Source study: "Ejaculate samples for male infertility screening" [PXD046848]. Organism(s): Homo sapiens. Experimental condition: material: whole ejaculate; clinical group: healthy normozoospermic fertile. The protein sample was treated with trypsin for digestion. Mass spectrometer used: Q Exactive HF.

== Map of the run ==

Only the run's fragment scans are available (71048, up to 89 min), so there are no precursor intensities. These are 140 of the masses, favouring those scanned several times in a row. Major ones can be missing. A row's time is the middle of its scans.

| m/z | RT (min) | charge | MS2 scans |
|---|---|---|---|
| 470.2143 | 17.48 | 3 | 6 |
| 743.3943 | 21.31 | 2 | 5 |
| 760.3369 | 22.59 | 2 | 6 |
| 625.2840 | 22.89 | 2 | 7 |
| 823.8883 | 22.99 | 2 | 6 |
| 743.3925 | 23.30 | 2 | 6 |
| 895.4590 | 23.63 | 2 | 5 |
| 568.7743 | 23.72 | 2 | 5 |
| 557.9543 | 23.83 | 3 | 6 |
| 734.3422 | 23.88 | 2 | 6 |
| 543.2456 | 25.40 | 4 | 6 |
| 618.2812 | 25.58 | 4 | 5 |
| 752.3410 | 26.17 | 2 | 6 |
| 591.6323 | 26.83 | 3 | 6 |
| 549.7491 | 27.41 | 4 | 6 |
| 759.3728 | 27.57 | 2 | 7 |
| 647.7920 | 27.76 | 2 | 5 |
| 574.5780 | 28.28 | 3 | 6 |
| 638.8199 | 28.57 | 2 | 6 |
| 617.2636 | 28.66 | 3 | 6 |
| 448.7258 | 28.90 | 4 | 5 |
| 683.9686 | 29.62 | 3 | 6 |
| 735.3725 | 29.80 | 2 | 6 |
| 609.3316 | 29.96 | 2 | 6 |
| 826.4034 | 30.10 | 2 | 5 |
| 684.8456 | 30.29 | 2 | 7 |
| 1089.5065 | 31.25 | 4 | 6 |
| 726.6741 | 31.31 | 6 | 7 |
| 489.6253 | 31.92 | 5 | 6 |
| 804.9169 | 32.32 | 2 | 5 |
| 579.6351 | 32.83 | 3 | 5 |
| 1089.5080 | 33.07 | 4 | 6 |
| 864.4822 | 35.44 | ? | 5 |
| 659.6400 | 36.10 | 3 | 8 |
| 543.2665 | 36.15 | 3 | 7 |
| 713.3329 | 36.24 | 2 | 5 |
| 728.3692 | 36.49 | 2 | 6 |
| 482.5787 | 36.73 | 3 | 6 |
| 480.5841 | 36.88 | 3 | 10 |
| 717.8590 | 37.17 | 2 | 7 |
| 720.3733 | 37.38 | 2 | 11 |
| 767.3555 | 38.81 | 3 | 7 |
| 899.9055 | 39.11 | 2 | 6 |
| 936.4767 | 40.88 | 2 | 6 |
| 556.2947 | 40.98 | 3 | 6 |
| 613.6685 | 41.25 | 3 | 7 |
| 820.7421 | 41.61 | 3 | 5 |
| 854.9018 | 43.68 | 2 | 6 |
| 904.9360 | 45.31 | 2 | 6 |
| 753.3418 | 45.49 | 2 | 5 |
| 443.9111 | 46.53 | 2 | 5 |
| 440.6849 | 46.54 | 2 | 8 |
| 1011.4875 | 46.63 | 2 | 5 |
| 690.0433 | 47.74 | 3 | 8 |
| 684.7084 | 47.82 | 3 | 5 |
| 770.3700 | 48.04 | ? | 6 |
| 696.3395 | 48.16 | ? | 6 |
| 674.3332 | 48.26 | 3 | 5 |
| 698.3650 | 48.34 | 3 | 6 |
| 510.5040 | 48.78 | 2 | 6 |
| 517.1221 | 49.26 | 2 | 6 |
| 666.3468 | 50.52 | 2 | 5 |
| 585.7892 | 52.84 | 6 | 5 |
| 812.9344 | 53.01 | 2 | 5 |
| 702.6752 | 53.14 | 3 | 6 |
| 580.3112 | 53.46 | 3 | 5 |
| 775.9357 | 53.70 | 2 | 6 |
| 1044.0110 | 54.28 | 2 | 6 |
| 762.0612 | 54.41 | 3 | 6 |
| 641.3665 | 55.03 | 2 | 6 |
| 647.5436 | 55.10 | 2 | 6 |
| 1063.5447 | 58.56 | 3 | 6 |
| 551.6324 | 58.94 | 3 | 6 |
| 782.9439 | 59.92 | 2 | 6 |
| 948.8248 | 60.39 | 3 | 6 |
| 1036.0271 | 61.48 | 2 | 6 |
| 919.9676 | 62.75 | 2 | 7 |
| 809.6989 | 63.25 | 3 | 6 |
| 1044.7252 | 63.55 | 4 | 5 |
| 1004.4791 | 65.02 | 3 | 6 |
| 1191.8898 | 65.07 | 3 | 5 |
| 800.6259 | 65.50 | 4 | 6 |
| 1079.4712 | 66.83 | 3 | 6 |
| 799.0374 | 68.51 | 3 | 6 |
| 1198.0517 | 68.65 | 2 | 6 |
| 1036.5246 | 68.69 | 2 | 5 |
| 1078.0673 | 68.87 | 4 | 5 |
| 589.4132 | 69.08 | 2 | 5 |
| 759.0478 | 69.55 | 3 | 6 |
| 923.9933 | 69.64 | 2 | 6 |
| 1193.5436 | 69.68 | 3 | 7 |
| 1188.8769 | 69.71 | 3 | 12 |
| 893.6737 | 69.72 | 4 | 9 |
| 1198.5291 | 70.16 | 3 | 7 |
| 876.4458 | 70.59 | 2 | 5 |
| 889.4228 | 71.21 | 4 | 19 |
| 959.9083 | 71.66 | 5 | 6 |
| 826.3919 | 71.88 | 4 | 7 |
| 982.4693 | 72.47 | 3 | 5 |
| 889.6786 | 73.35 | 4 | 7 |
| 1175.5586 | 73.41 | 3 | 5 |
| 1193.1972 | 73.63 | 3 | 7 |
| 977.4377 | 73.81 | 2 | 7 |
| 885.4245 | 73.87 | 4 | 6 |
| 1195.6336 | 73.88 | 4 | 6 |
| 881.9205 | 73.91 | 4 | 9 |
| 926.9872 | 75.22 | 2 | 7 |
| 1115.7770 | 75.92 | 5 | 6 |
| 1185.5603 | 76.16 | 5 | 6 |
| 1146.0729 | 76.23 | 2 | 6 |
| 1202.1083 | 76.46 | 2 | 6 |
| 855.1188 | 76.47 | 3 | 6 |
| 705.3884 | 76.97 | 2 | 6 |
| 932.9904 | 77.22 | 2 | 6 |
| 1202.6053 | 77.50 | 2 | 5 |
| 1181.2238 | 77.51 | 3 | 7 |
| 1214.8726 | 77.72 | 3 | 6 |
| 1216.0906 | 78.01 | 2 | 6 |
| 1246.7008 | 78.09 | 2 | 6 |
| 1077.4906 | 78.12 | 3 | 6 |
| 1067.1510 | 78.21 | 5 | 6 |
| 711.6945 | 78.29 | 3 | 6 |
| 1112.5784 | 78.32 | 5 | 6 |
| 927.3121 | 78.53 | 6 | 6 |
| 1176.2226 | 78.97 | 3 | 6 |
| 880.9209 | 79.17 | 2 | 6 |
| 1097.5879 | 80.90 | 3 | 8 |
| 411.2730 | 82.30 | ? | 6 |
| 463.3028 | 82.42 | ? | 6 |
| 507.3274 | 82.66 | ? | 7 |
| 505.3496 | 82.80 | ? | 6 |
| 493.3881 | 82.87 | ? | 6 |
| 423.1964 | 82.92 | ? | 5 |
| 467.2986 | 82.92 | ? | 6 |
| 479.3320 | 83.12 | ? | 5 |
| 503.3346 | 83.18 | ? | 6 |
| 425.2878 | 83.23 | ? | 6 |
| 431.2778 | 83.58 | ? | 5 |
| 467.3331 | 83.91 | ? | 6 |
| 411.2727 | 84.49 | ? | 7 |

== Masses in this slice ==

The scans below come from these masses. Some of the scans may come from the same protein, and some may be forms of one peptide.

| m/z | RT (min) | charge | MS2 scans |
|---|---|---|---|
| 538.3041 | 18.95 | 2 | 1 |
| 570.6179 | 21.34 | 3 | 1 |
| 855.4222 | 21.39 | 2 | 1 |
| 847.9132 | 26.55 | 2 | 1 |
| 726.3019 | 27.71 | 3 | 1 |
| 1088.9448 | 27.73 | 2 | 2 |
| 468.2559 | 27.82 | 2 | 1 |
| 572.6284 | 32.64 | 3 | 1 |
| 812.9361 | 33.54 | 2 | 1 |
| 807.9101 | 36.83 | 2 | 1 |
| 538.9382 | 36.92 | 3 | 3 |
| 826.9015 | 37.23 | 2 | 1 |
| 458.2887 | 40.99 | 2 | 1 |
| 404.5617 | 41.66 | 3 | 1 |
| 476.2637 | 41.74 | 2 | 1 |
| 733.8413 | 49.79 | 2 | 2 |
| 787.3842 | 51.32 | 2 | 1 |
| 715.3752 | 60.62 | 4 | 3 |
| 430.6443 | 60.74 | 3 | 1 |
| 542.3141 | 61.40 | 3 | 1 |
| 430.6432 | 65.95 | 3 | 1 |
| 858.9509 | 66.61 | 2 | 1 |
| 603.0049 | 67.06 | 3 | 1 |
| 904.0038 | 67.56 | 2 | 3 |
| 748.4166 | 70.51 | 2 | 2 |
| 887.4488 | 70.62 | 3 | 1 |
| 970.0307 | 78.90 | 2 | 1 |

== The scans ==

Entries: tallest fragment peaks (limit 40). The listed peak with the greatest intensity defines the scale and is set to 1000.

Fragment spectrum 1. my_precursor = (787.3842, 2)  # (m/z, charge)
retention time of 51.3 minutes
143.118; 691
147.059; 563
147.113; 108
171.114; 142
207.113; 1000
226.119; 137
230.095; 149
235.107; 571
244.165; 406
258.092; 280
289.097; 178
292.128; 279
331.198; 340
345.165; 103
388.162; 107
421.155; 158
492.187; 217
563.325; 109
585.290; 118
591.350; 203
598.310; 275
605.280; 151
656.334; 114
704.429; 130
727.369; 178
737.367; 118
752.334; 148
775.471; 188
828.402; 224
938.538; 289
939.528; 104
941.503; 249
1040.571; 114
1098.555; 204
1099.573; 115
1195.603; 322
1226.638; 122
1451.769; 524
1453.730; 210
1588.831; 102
Peptide: AYGSPC[+57.0215]YALFLSPK (high)
Source protein: Regenerating islet-derived protein 3-gamma (REG3G, Q6UW15)
Fragment matches:
  147.113 y(1)
  207.113 a(2)
  230.095 PC[+57.0215]-CO internal
  235.107 b(2)
  244.165 y(2)
  258.092 PC[+57.0215] internal
  292.128 b(3)
  331.198 y(3)
  421.155 PC[+57.0215]Y internal
  492.187 PC[+57.0215]YA internal
  591.350 y(5)
  598.310 y(10) 2+
  704.429 y(6)
  775.471 y(7)
  938.538 y(8)
  1098.555 y(9)
  1195.603 y(10)

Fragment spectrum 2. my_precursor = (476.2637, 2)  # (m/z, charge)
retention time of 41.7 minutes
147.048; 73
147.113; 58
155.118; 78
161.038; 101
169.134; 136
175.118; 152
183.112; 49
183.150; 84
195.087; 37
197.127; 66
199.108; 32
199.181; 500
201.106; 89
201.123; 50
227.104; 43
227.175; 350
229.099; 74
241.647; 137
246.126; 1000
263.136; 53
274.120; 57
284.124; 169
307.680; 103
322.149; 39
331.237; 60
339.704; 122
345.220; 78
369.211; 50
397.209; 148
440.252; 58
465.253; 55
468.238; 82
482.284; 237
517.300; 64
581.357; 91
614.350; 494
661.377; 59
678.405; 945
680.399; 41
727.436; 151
Peptide: C[+57.0215]IPVHGIR (very high)
Source protein: Inositol monophosphatase 1 (IMPA1, P29218)
Fragment matches:
  169.134 PV-CO internal
  175.118 y(1)
  195.087 HG internal
  197.127 PV internal
  241.647 y(4) 2+
  246.126 a(2)
  274.120 b(2)
  339.704 y(6) 2+
  345.220 y(3)
  465.253 y(4)-NH3
  482.284 y(4)
  581.357 y(5)
  661.377 y(6)-NH3
  678.405 y(6)

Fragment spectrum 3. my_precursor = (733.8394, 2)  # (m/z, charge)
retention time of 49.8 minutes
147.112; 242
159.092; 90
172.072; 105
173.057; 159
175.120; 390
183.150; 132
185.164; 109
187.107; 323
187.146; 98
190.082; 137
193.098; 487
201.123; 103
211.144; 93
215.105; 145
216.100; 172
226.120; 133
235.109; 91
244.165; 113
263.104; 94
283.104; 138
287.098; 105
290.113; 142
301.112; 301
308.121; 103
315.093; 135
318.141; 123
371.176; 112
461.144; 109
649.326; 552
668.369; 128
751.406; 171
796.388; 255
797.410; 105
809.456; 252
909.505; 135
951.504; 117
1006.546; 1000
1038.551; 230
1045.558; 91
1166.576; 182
Peptide: DGQC[+57.0215]PLFPFTER (very high)
Source protein: WAP four-disulfide core domain protein 8 (WFDC8, Q8IUA0)
Fragment matches:
  173.057 b(2)
  175.120 y(1)
  183.150 PL-CO internal
  211.144 PL internal
  283.104 b(3)-H2O
  301.112 b(3)
  371.176 C[+57.0215]PL internal
  461.144 b(4)
  649.326 y(5)
  796.388 y(6)
  1006.546 y(8)
  1166.576 y(9)

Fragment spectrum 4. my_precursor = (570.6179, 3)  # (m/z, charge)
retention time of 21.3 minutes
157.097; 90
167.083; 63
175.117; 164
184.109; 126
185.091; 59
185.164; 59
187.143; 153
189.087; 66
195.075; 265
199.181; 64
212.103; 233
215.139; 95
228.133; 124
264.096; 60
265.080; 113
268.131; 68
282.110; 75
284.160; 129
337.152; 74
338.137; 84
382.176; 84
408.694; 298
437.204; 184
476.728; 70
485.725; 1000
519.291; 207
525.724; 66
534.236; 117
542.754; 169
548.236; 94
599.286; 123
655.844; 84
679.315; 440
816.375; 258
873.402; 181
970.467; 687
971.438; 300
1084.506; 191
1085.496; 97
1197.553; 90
Peptide: NPSTILNPGHC[+57.0215]GSLSR (very high)
Source protein: Regenerating islet-derived protein 3-gamma (REG3G, Q6UW15)
Fragment matches:
  157.097 PS-CO internal
  167.083 PS-H2O internal
  175.117 y(1)
  184.109 a(2)
  185.091 PS internal
  187.143 TI-CO internal
  189.087 ST internal
  195.075 b(2)-NH3
  212.103 b(2)
  215.139 TI internal
  228.133 LN internal
  282.110 b(3)-NH3
  382.176 b(4)-H2O
  408.694 y(7) 2+
  437.204 y(8) 2+
  476.728 y(9)-H2O 2+
  485.725 y(9) 2+
  519.291 y(5)
  534.236 y(10)-NH3 2+
  542.754 y(10) 2+
  599.286 y(11) 2+
  655.844 y(12) 2+
  679.315 y(6)
  816.375 y(7)
  873.402 y(8)
  970.467 y(9)
  1084.506 y(10)

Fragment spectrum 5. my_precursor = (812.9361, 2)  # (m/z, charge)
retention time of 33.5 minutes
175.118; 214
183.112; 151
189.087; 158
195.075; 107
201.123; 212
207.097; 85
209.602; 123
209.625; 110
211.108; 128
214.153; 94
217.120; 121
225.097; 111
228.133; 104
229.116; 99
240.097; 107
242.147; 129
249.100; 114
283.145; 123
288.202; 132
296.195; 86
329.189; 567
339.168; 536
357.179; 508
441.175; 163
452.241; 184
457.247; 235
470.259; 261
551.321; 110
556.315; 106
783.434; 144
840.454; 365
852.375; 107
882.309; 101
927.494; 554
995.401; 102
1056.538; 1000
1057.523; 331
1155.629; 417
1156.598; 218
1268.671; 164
Peptide: none found

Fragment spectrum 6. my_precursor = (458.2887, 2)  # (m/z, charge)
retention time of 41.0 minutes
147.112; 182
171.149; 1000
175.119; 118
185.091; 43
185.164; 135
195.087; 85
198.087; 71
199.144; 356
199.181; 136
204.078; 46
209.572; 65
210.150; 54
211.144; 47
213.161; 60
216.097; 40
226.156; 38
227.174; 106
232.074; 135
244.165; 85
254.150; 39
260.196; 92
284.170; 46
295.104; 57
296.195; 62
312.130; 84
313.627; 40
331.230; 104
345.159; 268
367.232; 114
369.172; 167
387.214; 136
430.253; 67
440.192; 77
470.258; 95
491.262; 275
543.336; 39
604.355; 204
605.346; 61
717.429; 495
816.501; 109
Peptide: VVLLC[+57.0215]ALK (very high)
Source protein: F-actin-capping protein subunit alpha-3 (CAPZA3, Q96KX2)
Fragment matches:
  147.112 y(1)
  171.149 a(2)
  185.164 VL-CO internal
  199.144 b(2)
  199.181 LL-CO internal
  204.078 C[+57.0215]A-CO internal
  213.161 VL internal
  227.174 LL internal
  232.074 C[+57.0215]A internal
  260.196 y(2)
  331.230 y(3)
  345.159 LC[+57.0215]A internal
  491.262 y(4)
  604.355 y(5)
  717.429 y(6)
  816.501 y(7)

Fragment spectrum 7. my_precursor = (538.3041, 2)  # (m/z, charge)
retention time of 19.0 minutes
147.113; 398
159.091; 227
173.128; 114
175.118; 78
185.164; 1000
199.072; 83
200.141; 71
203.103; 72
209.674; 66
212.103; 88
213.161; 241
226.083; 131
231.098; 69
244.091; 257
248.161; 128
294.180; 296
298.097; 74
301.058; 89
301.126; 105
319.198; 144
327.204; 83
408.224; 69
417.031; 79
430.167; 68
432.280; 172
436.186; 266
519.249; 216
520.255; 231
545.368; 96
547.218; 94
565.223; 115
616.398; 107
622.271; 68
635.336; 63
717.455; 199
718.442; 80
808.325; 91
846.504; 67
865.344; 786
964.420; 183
Peptide: AGTETAILATK (very high)
Source protein: Testis-expressed protein 101 (TEX101, Q9BY14)
Fragment matches:
  147.113 y(1)
  212.103 b(3)-H2O
  248.161 y(2)
  319.198 y(3)
  432.280 y(4)
  545.368 y(5)
  616.398 y(6)
  717.455 y(7)
  846.504 y(8)

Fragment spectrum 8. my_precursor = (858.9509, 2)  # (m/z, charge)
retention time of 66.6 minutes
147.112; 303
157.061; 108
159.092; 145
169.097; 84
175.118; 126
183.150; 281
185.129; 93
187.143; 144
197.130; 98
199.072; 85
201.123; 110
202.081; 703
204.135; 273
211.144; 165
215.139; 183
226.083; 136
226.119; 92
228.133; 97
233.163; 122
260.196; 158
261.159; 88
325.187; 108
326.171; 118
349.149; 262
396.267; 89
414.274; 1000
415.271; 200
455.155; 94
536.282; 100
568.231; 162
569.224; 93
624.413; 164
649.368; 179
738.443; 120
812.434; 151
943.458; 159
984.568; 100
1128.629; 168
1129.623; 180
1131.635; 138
Peptide: ENDNLFFVNPIPLGK (very high)
Source protein: DnaJ homolog subfamily B member 13 (DNAJB13, P59910)
Fragment matches:
  147.112 y(1)
  204.135 y(2)
  226.083 b(2)-H2O
  325.187 NPI internal
  414.274 y(4)
  455.155 b(4)-H2O
  568.231 b(5)-H2O
  569.224 b(5)-NH3
  624.413 y(6)
  738.443 y(7)
  984.568 y(9)
  1131.635 y(10)

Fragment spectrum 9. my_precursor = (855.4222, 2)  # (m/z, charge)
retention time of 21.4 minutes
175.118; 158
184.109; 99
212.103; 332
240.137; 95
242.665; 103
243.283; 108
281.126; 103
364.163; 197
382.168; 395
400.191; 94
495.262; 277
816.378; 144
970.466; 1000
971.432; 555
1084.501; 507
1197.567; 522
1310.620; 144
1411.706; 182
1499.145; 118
The same neutral mass as scan 4, in a different charge state and at about the same time. Recurring here: that scan's b(2), y(1), y(7), y(9) and y(10).
Peptide: NPSTILNPGHC[+57.0215]GSLSR (high)
Source protein: Regenerating islet-derived protein 3-gamma (REG3G, Q6UW15)
Fragment matches:
  175.118 y(1)
  184.109 a(2)
  212.103 b(2)
  281.126 b(3)-H2O
  382.168 b(4)-H2O
  495.262 b(5)-H2O
  816.378 y(7)
  970.466 y(9)
  1084.501 y(10)
  1197.567 y(11)
  1411.706 y(13)

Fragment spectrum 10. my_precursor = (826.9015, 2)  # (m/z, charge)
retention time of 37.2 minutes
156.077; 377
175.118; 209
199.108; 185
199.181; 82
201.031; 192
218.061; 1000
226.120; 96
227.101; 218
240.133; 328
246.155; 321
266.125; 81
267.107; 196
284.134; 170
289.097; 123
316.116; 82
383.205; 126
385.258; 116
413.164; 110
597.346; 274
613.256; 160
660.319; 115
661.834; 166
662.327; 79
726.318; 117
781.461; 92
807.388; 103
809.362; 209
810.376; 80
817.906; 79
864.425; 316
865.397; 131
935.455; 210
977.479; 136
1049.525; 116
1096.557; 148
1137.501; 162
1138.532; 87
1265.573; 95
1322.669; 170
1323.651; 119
Peptide: GC[+57.0215]IPEGEEAITIVQH (very high)
Source protein: Testis-expressed protein 101 (TEX101, Q9BY14)
Fragment matches:
  156.077 y(1)
  218.061 b(2)
  266.125 y(2)-H2O
  267.107 y(2)-NH3
  284.134 y(2)
  316.116 EGE internal
  383.205 y(3)
  597.346 y(5)
  661.834 y(12) 2+
  781.461 y(7)
  817.906 precursor-H2O 2+
  1096.557 y(10)
  1322.669 y(12)

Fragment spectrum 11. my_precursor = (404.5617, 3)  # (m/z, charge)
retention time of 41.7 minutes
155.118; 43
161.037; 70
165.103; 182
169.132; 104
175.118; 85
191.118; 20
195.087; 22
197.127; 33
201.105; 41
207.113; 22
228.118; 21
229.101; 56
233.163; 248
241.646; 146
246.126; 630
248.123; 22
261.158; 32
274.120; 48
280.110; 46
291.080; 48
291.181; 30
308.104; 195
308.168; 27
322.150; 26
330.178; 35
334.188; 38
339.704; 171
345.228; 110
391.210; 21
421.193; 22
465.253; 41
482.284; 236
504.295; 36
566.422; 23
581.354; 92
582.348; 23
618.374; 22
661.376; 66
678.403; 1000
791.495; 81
Compared with scan 2, this peptide measures about 260.15 Da heavier. The peaks in common include scan 2's y(1), y(3), y(4), y(4) 2+, y(5), y(6) and y(6) 2+.
Peptide: LFC[+57.0215]IPVHGIR (very high)
Source protein: Inositol monophosphatase 1 (IMPA1, P29218)
Fragment matches:
  175.118 y(1)
  195.087 HG internal
  233.163 a(2)
  241.646 y(4) 2+
  246.126 C[+57.0215]I-CO internal
  261.158 b(2)
  274.120 C[+57.0215]I internal
  291.181 y(5) 2+
  334.188 PVH internal
  339.704 y(6) 2+
  345.228 y(3)
  391.210 PVHG internal
  421.193 b(3)
  465.253 y(4)-NH3
  482.284 y(4)
  504.295 PVHGI internal
  581.354 y(5)
  661.376 y(6)-NH3
  678.403 y(6)
  791.495 y(7)

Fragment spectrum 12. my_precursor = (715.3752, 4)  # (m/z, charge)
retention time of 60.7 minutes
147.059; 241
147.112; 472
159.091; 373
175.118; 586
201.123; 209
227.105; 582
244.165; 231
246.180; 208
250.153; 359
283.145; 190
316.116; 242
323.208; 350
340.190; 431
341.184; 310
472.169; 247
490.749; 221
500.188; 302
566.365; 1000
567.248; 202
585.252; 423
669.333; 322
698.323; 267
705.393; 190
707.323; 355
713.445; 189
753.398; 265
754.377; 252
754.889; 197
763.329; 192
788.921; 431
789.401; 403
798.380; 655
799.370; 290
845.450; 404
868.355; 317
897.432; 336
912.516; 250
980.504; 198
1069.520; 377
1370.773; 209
Peptide: THTC[+57.0215]PPC[+71.0371]PAPELLGGPSVFLFPPKPK (very low)
Source protein: Immunoglobulin gamma-1 heavy chain (P0DOX5) (or a close relative), if the peptide is right
Fragment matches:
  147.112 y(1)
  244.165 y(2)
  323.208 PPK internal
  341.184 GPSV internal
  500.188 b(4)
  566.365 y(5)
  567.248 b(10) 2+
  713.445 y(6)
  868.355 b(7)
  1370.773 y(13)

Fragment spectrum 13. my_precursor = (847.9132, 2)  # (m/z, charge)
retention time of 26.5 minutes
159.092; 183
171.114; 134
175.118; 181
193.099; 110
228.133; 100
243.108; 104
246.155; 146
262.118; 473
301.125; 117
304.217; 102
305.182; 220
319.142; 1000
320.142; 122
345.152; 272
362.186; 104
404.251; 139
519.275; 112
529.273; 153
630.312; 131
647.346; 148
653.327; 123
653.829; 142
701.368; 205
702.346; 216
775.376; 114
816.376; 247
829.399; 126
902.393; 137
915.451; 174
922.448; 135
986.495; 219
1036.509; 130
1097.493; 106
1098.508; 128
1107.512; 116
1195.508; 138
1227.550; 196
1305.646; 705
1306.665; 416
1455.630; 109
Peptide: FNGAPTANFQQDVGTK (very high)
Source protein: Beta-galactoside alpha-2,6-sialyltransferase 1 (ST6GAL1, P15907)
Fragment matches:
  243.108 NGA internal
  262.118 b(2)
  301.125 b(3)-H2O
  305.182 y(3)
  319.142 b(3)
  404.251 y(4)
  519.275 y(5)
  630.312 y(6)-NH3
  647.346 y(6)
  653.327 y(12) 2+
  653.829 y(12) 2+ M+1
  922.448 y(8)
  1036.509 y(9)
  1305.646 y(12)

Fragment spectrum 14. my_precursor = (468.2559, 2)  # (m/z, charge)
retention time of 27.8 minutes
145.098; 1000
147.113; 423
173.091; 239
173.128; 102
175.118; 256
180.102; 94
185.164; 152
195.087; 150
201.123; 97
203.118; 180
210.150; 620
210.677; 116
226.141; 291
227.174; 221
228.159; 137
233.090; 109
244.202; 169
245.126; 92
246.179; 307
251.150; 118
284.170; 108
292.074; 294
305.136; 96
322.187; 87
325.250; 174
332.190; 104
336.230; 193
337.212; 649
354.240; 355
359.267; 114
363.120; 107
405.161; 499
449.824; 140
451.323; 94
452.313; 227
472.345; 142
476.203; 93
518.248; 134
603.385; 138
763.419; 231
Peptide: TAC[+57.0215]MLIVK (very high)
Source protein: WAP four-disulfide core domain protein 8 (WFDC8, Q8IUA0)
Fragment matches:
  145.098 a(2)
  147.113 y(1)
  173.091 b(2)
  246.179 y(2)
  359.267 y(3)
  405.161 C[+57.0215]ML internal
  472.345 y(4)
  603.385 y(5)
  763.419 y(6)

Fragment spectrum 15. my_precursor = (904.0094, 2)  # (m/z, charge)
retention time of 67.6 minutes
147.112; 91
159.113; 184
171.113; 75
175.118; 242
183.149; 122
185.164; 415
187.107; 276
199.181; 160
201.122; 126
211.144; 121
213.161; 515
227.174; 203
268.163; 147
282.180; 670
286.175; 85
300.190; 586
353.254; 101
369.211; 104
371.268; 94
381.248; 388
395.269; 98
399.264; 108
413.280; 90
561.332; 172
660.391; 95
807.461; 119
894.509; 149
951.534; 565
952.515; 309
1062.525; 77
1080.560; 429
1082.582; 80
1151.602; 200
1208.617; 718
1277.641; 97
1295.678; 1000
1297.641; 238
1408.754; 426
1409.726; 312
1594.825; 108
Peptide: LVSVLSGAEGSFVSSLVR (high)
Source protein: Regenerating islet-derived protein 3-gamma (REG3G, Q6UW15)
Fragment matches:
  159.113 VS-CO internal
  175.118 y(1)
  185.164 a(2)
  187.107 VS internal
  201.122 LS internal
  213.161 b(2)
  268.163 VSV-H2O internal
  282.180 b(3)-H2O
  286.175 VSV internal
  300.190 b(3)
  381.248 b(4)-H2O
  399.264 b(4)
  561.332 y(5)
  660.391 y(6)
  807.461 y(7)
  894.509 y(8)
  951.534 y(9)
  1080.560 y(10)
  1151.602 y(11)
  1208.617 y(12)
  1277.641 y(13)-H2O
  1295.678 y(13)
  1408.754 y(14)
  1594.825 y(16)

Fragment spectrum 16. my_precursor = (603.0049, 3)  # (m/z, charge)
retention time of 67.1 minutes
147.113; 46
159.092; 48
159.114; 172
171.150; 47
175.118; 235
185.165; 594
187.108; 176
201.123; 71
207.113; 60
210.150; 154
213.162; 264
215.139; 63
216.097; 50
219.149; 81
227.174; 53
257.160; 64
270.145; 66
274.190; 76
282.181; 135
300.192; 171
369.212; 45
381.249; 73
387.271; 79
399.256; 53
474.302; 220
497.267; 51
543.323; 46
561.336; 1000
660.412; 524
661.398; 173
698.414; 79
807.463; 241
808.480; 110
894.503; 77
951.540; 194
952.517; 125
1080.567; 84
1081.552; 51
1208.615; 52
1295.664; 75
The same neutral mass as scan 15, at another charge and at about the same time. The peaks in common include that scan's y(1), y(5), y(7), y(8), y(9), y(10), y(12) and y(13).
Peptide: LVSVLSGAEGSFVSSLVR (very high)
Source protein: Regenerating islet-derived protein 3-gamma (REG3G, Q6UW15)
Fragment matches:
  159.114 VS-CO internal
  175.118 y(1)
  185.165 a(2)
  187.108 VS internal
  201.123 LS internal
  213.162 b(2)
  216.097 SGA internal
  257.160 y(2)-NH3
  274.190 y(2)
  282.181 b(3)-H2O
  300.192 b(3)
  381.249 b(4)-H2O
  387.271 y(3)
  399.256 b(4)
  474.302 y(4)
  543.323 y(5)-H2O
  561.336 y(5)
  660.412 y(6)
  807.463 y(7)
  894.503 y(8)
  951.540 y(9)
  1080.567 y(10)
  1208.615 y(12)
  1295.664 y(13)

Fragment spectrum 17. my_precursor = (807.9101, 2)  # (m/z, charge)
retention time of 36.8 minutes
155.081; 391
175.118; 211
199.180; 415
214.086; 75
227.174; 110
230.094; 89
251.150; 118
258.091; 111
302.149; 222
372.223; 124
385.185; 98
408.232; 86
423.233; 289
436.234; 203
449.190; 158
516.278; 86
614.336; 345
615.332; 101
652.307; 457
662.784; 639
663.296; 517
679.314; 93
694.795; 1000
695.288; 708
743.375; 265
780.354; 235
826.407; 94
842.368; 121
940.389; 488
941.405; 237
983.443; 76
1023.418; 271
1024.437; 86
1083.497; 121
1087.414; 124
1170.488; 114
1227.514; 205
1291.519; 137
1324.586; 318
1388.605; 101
Peptide: KIEFGVVYSC[+57.0215]VEGK (low)
Source protein: Inositol monophosphatase 1 (IMPA1, P29218), if the peptide is right
Fragment matches:
  679.314 y(6)
  842.368 y(7)
Probable co-eluting peptide: IIPGFM[+15.9949]C[+57.0215]QGGDFTR (2+), giving y(1) 175.118, b(2) 227.174, y(3) 423.233, y(6) 652.307, y(8) 940.389, y(11) 1291.519

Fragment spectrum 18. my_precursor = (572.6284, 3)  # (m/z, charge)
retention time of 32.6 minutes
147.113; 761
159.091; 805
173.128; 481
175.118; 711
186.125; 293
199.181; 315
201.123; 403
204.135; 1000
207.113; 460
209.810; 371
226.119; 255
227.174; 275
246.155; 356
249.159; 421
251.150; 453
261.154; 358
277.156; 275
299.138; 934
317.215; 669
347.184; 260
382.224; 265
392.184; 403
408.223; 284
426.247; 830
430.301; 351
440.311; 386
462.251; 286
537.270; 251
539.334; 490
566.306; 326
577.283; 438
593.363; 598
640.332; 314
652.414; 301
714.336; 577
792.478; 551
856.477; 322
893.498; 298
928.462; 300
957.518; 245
Peptide: HLNQGTDEDIYLLGK (high)
Source protein: Beta-galactoside alpha-2,6-sialyltransferase 1 (ST6GAL1, P15907)
Fragment matches:
  147.113 y(1)
  186.125 y(2)-H2O
  204.135 y(2)
  251.150 b(2)
  317.215 y(3)
  347.184 b(3)-H2O
  392.184 DIY internal
  430.301 y(4)
  593.363 y(5)

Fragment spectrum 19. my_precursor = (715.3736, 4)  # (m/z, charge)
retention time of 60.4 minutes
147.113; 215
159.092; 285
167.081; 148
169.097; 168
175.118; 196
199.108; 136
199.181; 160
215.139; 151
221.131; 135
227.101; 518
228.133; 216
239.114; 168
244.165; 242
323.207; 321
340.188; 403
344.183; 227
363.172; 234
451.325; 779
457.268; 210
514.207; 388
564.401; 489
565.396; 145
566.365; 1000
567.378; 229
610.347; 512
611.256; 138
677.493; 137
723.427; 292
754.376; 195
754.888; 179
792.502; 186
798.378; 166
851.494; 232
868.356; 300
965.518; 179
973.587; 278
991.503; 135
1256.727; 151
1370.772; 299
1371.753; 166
Peptide: THTC[+71.0371]PPC[+57.0215]PAPELLGGPSVFLFPPKPK (low)
Source protein: Immunoglobulin gamma-1 heavy chain (P0DOX5) (or a close relative), if the peptide is right
Fragment matches:
  147.113 y(1)
  228.133 LGG internal
  239.114 b(2)
  244.165 y(2)
  323.207 PPK internal
  340.188 PEL internal
  514.207 b(4)
  566.365 y(5)
  611.256 b(5)
  973.587 y(8)
  1256.727 y(11)
  1370.772 y(13)

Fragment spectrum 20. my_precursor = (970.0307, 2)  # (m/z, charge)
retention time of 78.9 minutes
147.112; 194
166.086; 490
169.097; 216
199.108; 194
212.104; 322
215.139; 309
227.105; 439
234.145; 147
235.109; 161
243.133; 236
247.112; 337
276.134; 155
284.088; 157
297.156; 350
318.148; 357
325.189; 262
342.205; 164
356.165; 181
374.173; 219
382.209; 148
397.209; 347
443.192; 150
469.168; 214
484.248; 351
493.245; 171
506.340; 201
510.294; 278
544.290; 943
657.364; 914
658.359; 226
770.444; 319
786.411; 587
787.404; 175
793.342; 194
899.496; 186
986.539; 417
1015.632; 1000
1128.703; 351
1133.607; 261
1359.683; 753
Peptide: EGDQGPNIIPADIIFIVK (low)
Source protein: DnaJ homolog subfamily B member 13 (DNAJB13, P59910), if the peptide is right
Fragment matches:
  147.112 y(1)
  284.088 b(3)-H2O
  469.168 b(5)-H2O
  506.340 y(4)
  793.342 b(8)-H2O
  1015.632 y(9)
  1128.703 y(10)

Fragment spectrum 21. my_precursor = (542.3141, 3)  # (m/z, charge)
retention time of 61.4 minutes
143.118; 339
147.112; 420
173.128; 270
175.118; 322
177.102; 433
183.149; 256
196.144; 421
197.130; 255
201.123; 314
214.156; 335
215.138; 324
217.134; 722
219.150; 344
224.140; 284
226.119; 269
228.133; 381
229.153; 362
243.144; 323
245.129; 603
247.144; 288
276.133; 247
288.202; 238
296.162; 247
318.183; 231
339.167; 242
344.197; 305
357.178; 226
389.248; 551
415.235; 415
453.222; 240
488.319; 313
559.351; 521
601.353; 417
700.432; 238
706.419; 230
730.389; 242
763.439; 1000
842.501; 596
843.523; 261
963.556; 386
Peptide: FPFVAVSIGFAVNKK via the M+1 peak (very high)
Source protein: Inositol monophosphatase 1 (IMPA1, P29218)
Fragment matches:
  147.112 y(1)
  217.134 a(2)
  245.129 b(2)
  276.133 GFA internal
  344.197 PFV internal
  389.248 y(3)
  488.319 y(4)
  559.351 y(5)
  706.419 y(6)
  730.389 b(7)-H2O
  763.439 y(7)
  963.556 y(9)

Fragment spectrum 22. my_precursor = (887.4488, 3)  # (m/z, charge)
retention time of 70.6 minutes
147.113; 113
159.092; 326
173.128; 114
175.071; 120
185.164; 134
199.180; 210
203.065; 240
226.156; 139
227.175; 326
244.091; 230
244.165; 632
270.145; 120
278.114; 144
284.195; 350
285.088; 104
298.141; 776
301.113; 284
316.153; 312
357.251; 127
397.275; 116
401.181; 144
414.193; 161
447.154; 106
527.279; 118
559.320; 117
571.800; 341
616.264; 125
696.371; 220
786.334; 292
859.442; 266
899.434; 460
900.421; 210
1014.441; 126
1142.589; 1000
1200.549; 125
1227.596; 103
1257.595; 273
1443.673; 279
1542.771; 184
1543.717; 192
Peptide: DSLYNEGILIVWDPSVYHSDIPK (very high)
Source protein: Beta-galactoside alpha-2,6-sialyltransferase 1 (ST6GAL1, P15907)
Fragment matches:
  147.113 y(1)
  159.092 Imm-W
  175.071 a(2)
  199.180 IL-CO internal
  203.065 b(2)
  226.156 y(2)-H2O
  227.175 IL internal
  244.165 y(2)
  278.114 YN internal
  284.195 GIL internal
  298.141 b(3)-H2O
  301.113 NEG internal
  316.153 b(3)
  357.251 y(3)
  401.181 VWD internal
  559.320 y(5)
  571.800 y(10) 2+
  696.371 y(6)
  859.442 y(7)
  1142.589 y(10)
  1257.595 y(11)
  1443.673 y(12)
  1542.771 y(13)

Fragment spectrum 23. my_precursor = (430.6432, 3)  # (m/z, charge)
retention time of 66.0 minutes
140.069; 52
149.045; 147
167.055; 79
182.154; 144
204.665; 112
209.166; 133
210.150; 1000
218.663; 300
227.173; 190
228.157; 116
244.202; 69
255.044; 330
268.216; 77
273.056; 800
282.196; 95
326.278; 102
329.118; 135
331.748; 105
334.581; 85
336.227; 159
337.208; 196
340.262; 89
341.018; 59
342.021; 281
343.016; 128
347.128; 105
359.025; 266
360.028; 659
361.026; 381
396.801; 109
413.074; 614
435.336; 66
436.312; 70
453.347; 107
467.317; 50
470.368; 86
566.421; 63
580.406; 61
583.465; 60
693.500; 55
Peptide: LLLLLLLLPLR (moderate)
Source protein: Complement C1q subcomponent subunit C (C1QC, P02747), if the peptide is right
Fragment matches:
  209.166 b(2)-H2O
  227.173 b(2)
  340.262 b(3)
  435.336 b(4)-H2O
  453.347 b(4)
  566.421 b(5)
  580.406 y(10)-NH3 2+

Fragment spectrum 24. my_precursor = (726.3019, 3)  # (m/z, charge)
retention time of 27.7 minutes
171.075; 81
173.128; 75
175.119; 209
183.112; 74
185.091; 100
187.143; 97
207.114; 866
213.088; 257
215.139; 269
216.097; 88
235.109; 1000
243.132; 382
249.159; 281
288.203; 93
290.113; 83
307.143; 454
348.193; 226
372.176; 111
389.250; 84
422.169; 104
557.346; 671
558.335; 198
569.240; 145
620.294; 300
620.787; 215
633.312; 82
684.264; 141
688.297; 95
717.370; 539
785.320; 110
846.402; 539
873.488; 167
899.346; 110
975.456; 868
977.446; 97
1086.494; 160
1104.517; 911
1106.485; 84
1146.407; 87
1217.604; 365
Peptide: LTC[+57.0215]TTELPDSC[+57.0215]NTDFDC[+57.0215]K (high)
Source protein: WAP four-disulfide core domain protein 8 (WFDC8, Q8IUA0)
Fragment matches:
  187.143 a(2)
  215.139 b(2)
  290.113 y(2)-NH3
  307.143 y(2)
  422.169 y(3)
  569.240 y(4)
  684.264 y(5)
  688.297 b(6)-H2O
  785.320 y(6)
  899.346 y(7)
  1146.407 y(9)
Probable co-eluting peptide: AYLEEEC[+57.0215]PATLR (2+), giving y(1) 175.119, b(2) 235.109, y(2) 288.203, b(3) 348.193, y(3) 389.250, y(6) 717.370, y(8) 975.456

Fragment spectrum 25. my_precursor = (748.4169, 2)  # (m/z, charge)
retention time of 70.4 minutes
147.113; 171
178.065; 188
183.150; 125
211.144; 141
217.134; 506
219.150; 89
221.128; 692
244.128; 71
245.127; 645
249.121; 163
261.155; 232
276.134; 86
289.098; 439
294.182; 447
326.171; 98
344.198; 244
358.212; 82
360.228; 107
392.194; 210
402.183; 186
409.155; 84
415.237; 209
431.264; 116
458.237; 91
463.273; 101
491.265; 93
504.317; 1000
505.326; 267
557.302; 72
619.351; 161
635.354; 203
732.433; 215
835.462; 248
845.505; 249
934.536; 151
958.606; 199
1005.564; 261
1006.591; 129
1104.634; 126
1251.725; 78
Peptide: FPFVAVSIGFAVNK (very high)
Source protein: Inositol monophosphatase 1 (IMPA1, P29218)
Fragment matches:
  147.113 y(1)
  217.134 a(2)
  244.128 y(2)-NH3
  245.127 b(2)
  261.155 y(2)
  276.134 GFA internal
  344.198 PFV internal
  360.228 y(3)
  392.194 b(3)
  415.237 PFVA internal
  431.264 y(4)
  463.273 a(4)
  491.265 b(4)
  635.354 y(6)
  835.462 y(8)
  934.536 y(9)
  1005.564 y(10)
  1104.634 y(11)
  1251.725 y(12)

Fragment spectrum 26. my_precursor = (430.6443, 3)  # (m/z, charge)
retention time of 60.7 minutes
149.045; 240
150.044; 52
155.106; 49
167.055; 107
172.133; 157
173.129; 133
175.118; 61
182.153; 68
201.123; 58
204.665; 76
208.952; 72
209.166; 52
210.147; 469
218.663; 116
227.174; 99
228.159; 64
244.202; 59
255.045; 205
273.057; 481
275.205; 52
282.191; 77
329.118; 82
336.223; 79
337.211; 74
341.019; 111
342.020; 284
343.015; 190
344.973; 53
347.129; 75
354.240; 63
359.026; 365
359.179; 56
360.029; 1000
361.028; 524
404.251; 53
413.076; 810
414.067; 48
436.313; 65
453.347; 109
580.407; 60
Peptide: LLLLLLLLPLR (moderate)
Source protein: Complement C1q subcomponent subunit C (C1QC, P02747), if the peptide is right
Fragment matches:
  175.118 y(1)
  209.166 b(2)-H2O
  227.174 b(2)
  354.240 y(6)-NH3 2+
  453.347 b(4)
  580.407 y(10)-NH3 2+

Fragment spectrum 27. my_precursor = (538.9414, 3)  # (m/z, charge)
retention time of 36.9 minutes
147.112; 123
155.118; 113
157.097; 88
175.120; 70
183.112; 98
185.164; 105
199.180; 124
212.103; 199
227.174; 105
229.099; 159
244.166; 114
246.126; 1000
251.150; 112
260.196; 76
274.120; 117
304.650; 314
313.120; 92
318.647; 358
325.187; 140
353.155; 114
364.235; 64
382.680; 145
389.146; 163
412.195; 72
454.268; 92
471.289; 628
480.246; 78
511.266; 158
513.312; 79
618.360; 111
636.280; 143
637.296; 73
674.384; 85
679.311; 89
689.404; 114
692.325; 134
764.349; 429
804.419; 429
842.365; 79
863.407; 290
Peptide: KIEFGVVYSC[+57.0215]VEGK (moderate) / IHIM[+15.9949]PSLNPDGFEK via the M+1 peak (very low)
The evidence is split between these peptides.
Source protein: Inositol monophosphatase 1 (IMPA1, P29218), if the peptide is right
Fragment matches, taking the likeliest candidate:
  147.112 y(1)
  674.384 b(6)
  679.311 y(6)
  842.365 y(7)

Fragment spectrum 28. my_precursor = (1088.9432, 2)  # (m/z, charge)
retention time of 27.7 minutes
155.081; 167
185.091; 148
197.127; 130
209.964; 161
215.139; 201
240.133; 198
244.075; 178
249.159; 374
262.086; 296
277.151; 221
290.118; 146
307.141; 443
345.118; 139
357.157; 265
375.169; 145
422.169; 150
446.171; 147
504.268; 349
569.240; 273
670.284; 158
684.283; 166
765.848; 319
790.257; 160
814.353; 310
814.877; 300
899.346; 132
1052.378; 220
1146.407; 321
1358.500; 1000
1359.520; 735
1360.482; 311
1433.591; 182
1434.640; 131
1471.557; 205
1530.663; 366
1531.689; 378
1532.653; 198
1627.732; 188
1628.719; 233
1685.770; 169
Same neutral mass as scan 24, at another charge and at about the same time. The peaks in common include scan 24's b(2), y(2), y(3), y(4), y(7) and y(9).
Peptide: LTC[+57.0215]TTELPDSC[+57.0215]NTDFDC[+57.0215]K (very high)
Source protein: WAP four-disulfide core domain protein 8 (WFDC8, Q8IUA0)
Fragment matches:
  197.127 b(2)-H2O
  215.139 b(2)
  290.118 y(2)-NH3
  307.141 y(2)
  357.157 b(3)-H2O
  375.169 b(3)
  422.169 y(3)
  569.240 y(4)
  899.346 y(7)
  1146.407 y(9)
  1358.500 y(11)
  1471.557 y(12)

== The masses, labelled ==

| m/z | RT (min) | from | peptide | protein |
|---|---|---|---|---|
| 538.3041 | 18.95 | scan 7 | AGTETAILATK | TEX101 |
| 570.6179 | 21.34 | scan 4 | NPSTILNPGHC[+57.0215]GSLSR | REG3G |
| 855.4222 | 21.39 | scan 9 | NPSTILNPGHC[+57.0215]GSLSR | REG3G |
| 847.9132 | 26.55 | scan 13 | FNGAPTANFQQDVGTK | ST6GAL1 |
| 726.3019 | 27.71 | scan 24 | LTC[+57.0215]TTELPDSC[+57.0215]NTDFDC[+57.0215]K | WFDC8 |
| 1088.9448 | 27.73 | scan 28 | LTC[+57.0215]TTELPDSC[+57.0215]NTDFDC[+57.0215]K | WFDC8 |
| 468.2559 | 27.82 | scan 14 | TAC[+57.0215]MLIVK | WFDC8 |
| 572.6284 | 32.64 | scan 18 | HLNQGTDEDIYLLGK | ST6GAL1 |
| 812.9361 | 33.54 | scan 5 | unknown | - |
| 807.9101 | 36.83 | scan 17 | KIEFGVVYSC[+57.0215]VEGK (uncertain) | IMPA1, if the peptide is right |
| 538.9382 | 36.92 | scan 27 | KIEFGVVYSC[+57.0215]VEGK (uncertain) | IMPA1, if the peptide is right |
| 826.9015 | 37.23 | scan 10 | GC[+57.0215]IPEGEEAITIVQH | TEX101 |
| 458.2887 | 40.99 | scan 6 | VVLLC[+57.0215]ALK | CAPZA3 |
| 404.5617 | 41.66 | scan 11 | LFC[+57.0215]IPVHGIR | IMPA1 |
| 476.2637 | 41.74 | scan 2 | C[+57.0215]IPVHGIR | IMPA1 |
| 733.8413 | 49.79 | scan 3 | DGQC[+57.0215]PLFPFTER | WFDC8 |
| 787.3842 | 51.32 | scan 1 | AYGSPC[+57.0215]YALFLSPK | REG3G |
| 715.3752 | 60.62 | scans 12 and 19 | THTC[+71.0371]PPC[+57.0215]PAPELLGGPSVFLFPPKPK (only a guess) | Immunoglobulin gamma-1 heavy chain (P0DOX5) (or a close relative), if the peptide is right |
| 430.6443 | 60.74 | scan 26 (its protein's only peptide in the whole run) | LLLLLLLLPLR (uncertain) | C1QC, if the peptide is right (rests on one peptide) |
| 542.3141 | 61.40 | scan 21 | FPFVAVSIGFAVNKK via the M+1 peak | IMPA1 |
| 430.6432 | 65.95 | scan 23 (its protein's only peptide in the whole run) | LLLLLLLLPLR (uncertain) | C1QC, if the peptide is right (rests on one peptide) |
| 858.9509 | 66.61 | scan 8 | ENDNLFFVNPIPLGK | DNAJB13 |
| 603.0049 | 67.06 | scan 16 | LVSVLSGAEGSFVSSLVR | REG3G |
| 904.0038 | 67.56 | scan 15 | LVSVLSGAEGSFVSSLVR | REG3G |
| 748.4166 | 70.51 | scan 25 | FPFVAVSIGFAVNK | IMPA1 |
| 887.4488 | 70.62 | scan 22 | DSLYNEGILIVWDPSVYHSDIPK | ST6GAL1 |
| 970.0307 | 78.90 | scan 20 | EGDQGPNIIPADIIFIVK (uncertain) | DNAJB13, if the peptide is right |

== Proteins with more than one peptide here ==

- Scans 1, 4, 9, 15 and 16: 3 peptides of Regenerating islet-derived protein 3-gamma (REG3G, Q6UW15). These scans cover residues 46-59, 76-93 and 136-151 of its 175 residues.
- Scans 2, 11, 21 and 25: 4 peptides of Inositol monophosphatase 1 (IMPA1, P29218). These scans cover residues 102-116 and 182-191 of its 277 residues. Scans 17 and 27 may belong here too.
- Scans 3, 14, 24 and 28: 3 peptides of WAP four-disulfide core domain protein 8 (WFDC8, Q8IUA0). These scans cover residues 56-73 and 143-162 of its 241 residues.
- Scans 7 and 10: 2 peptides of Testis-expressed protein 101 (TEX101, Q9BY14). These scans cover residues 69-94 of its 249 residues.
- Scans 13, 18 and 22: 3 peptides of Beta-galactoside alpha-2,6-sialyltransferase 1 (ST6GAL1, P15907). These scans cover residues 211-226, 246-268 and 381-395 of its 406 residues.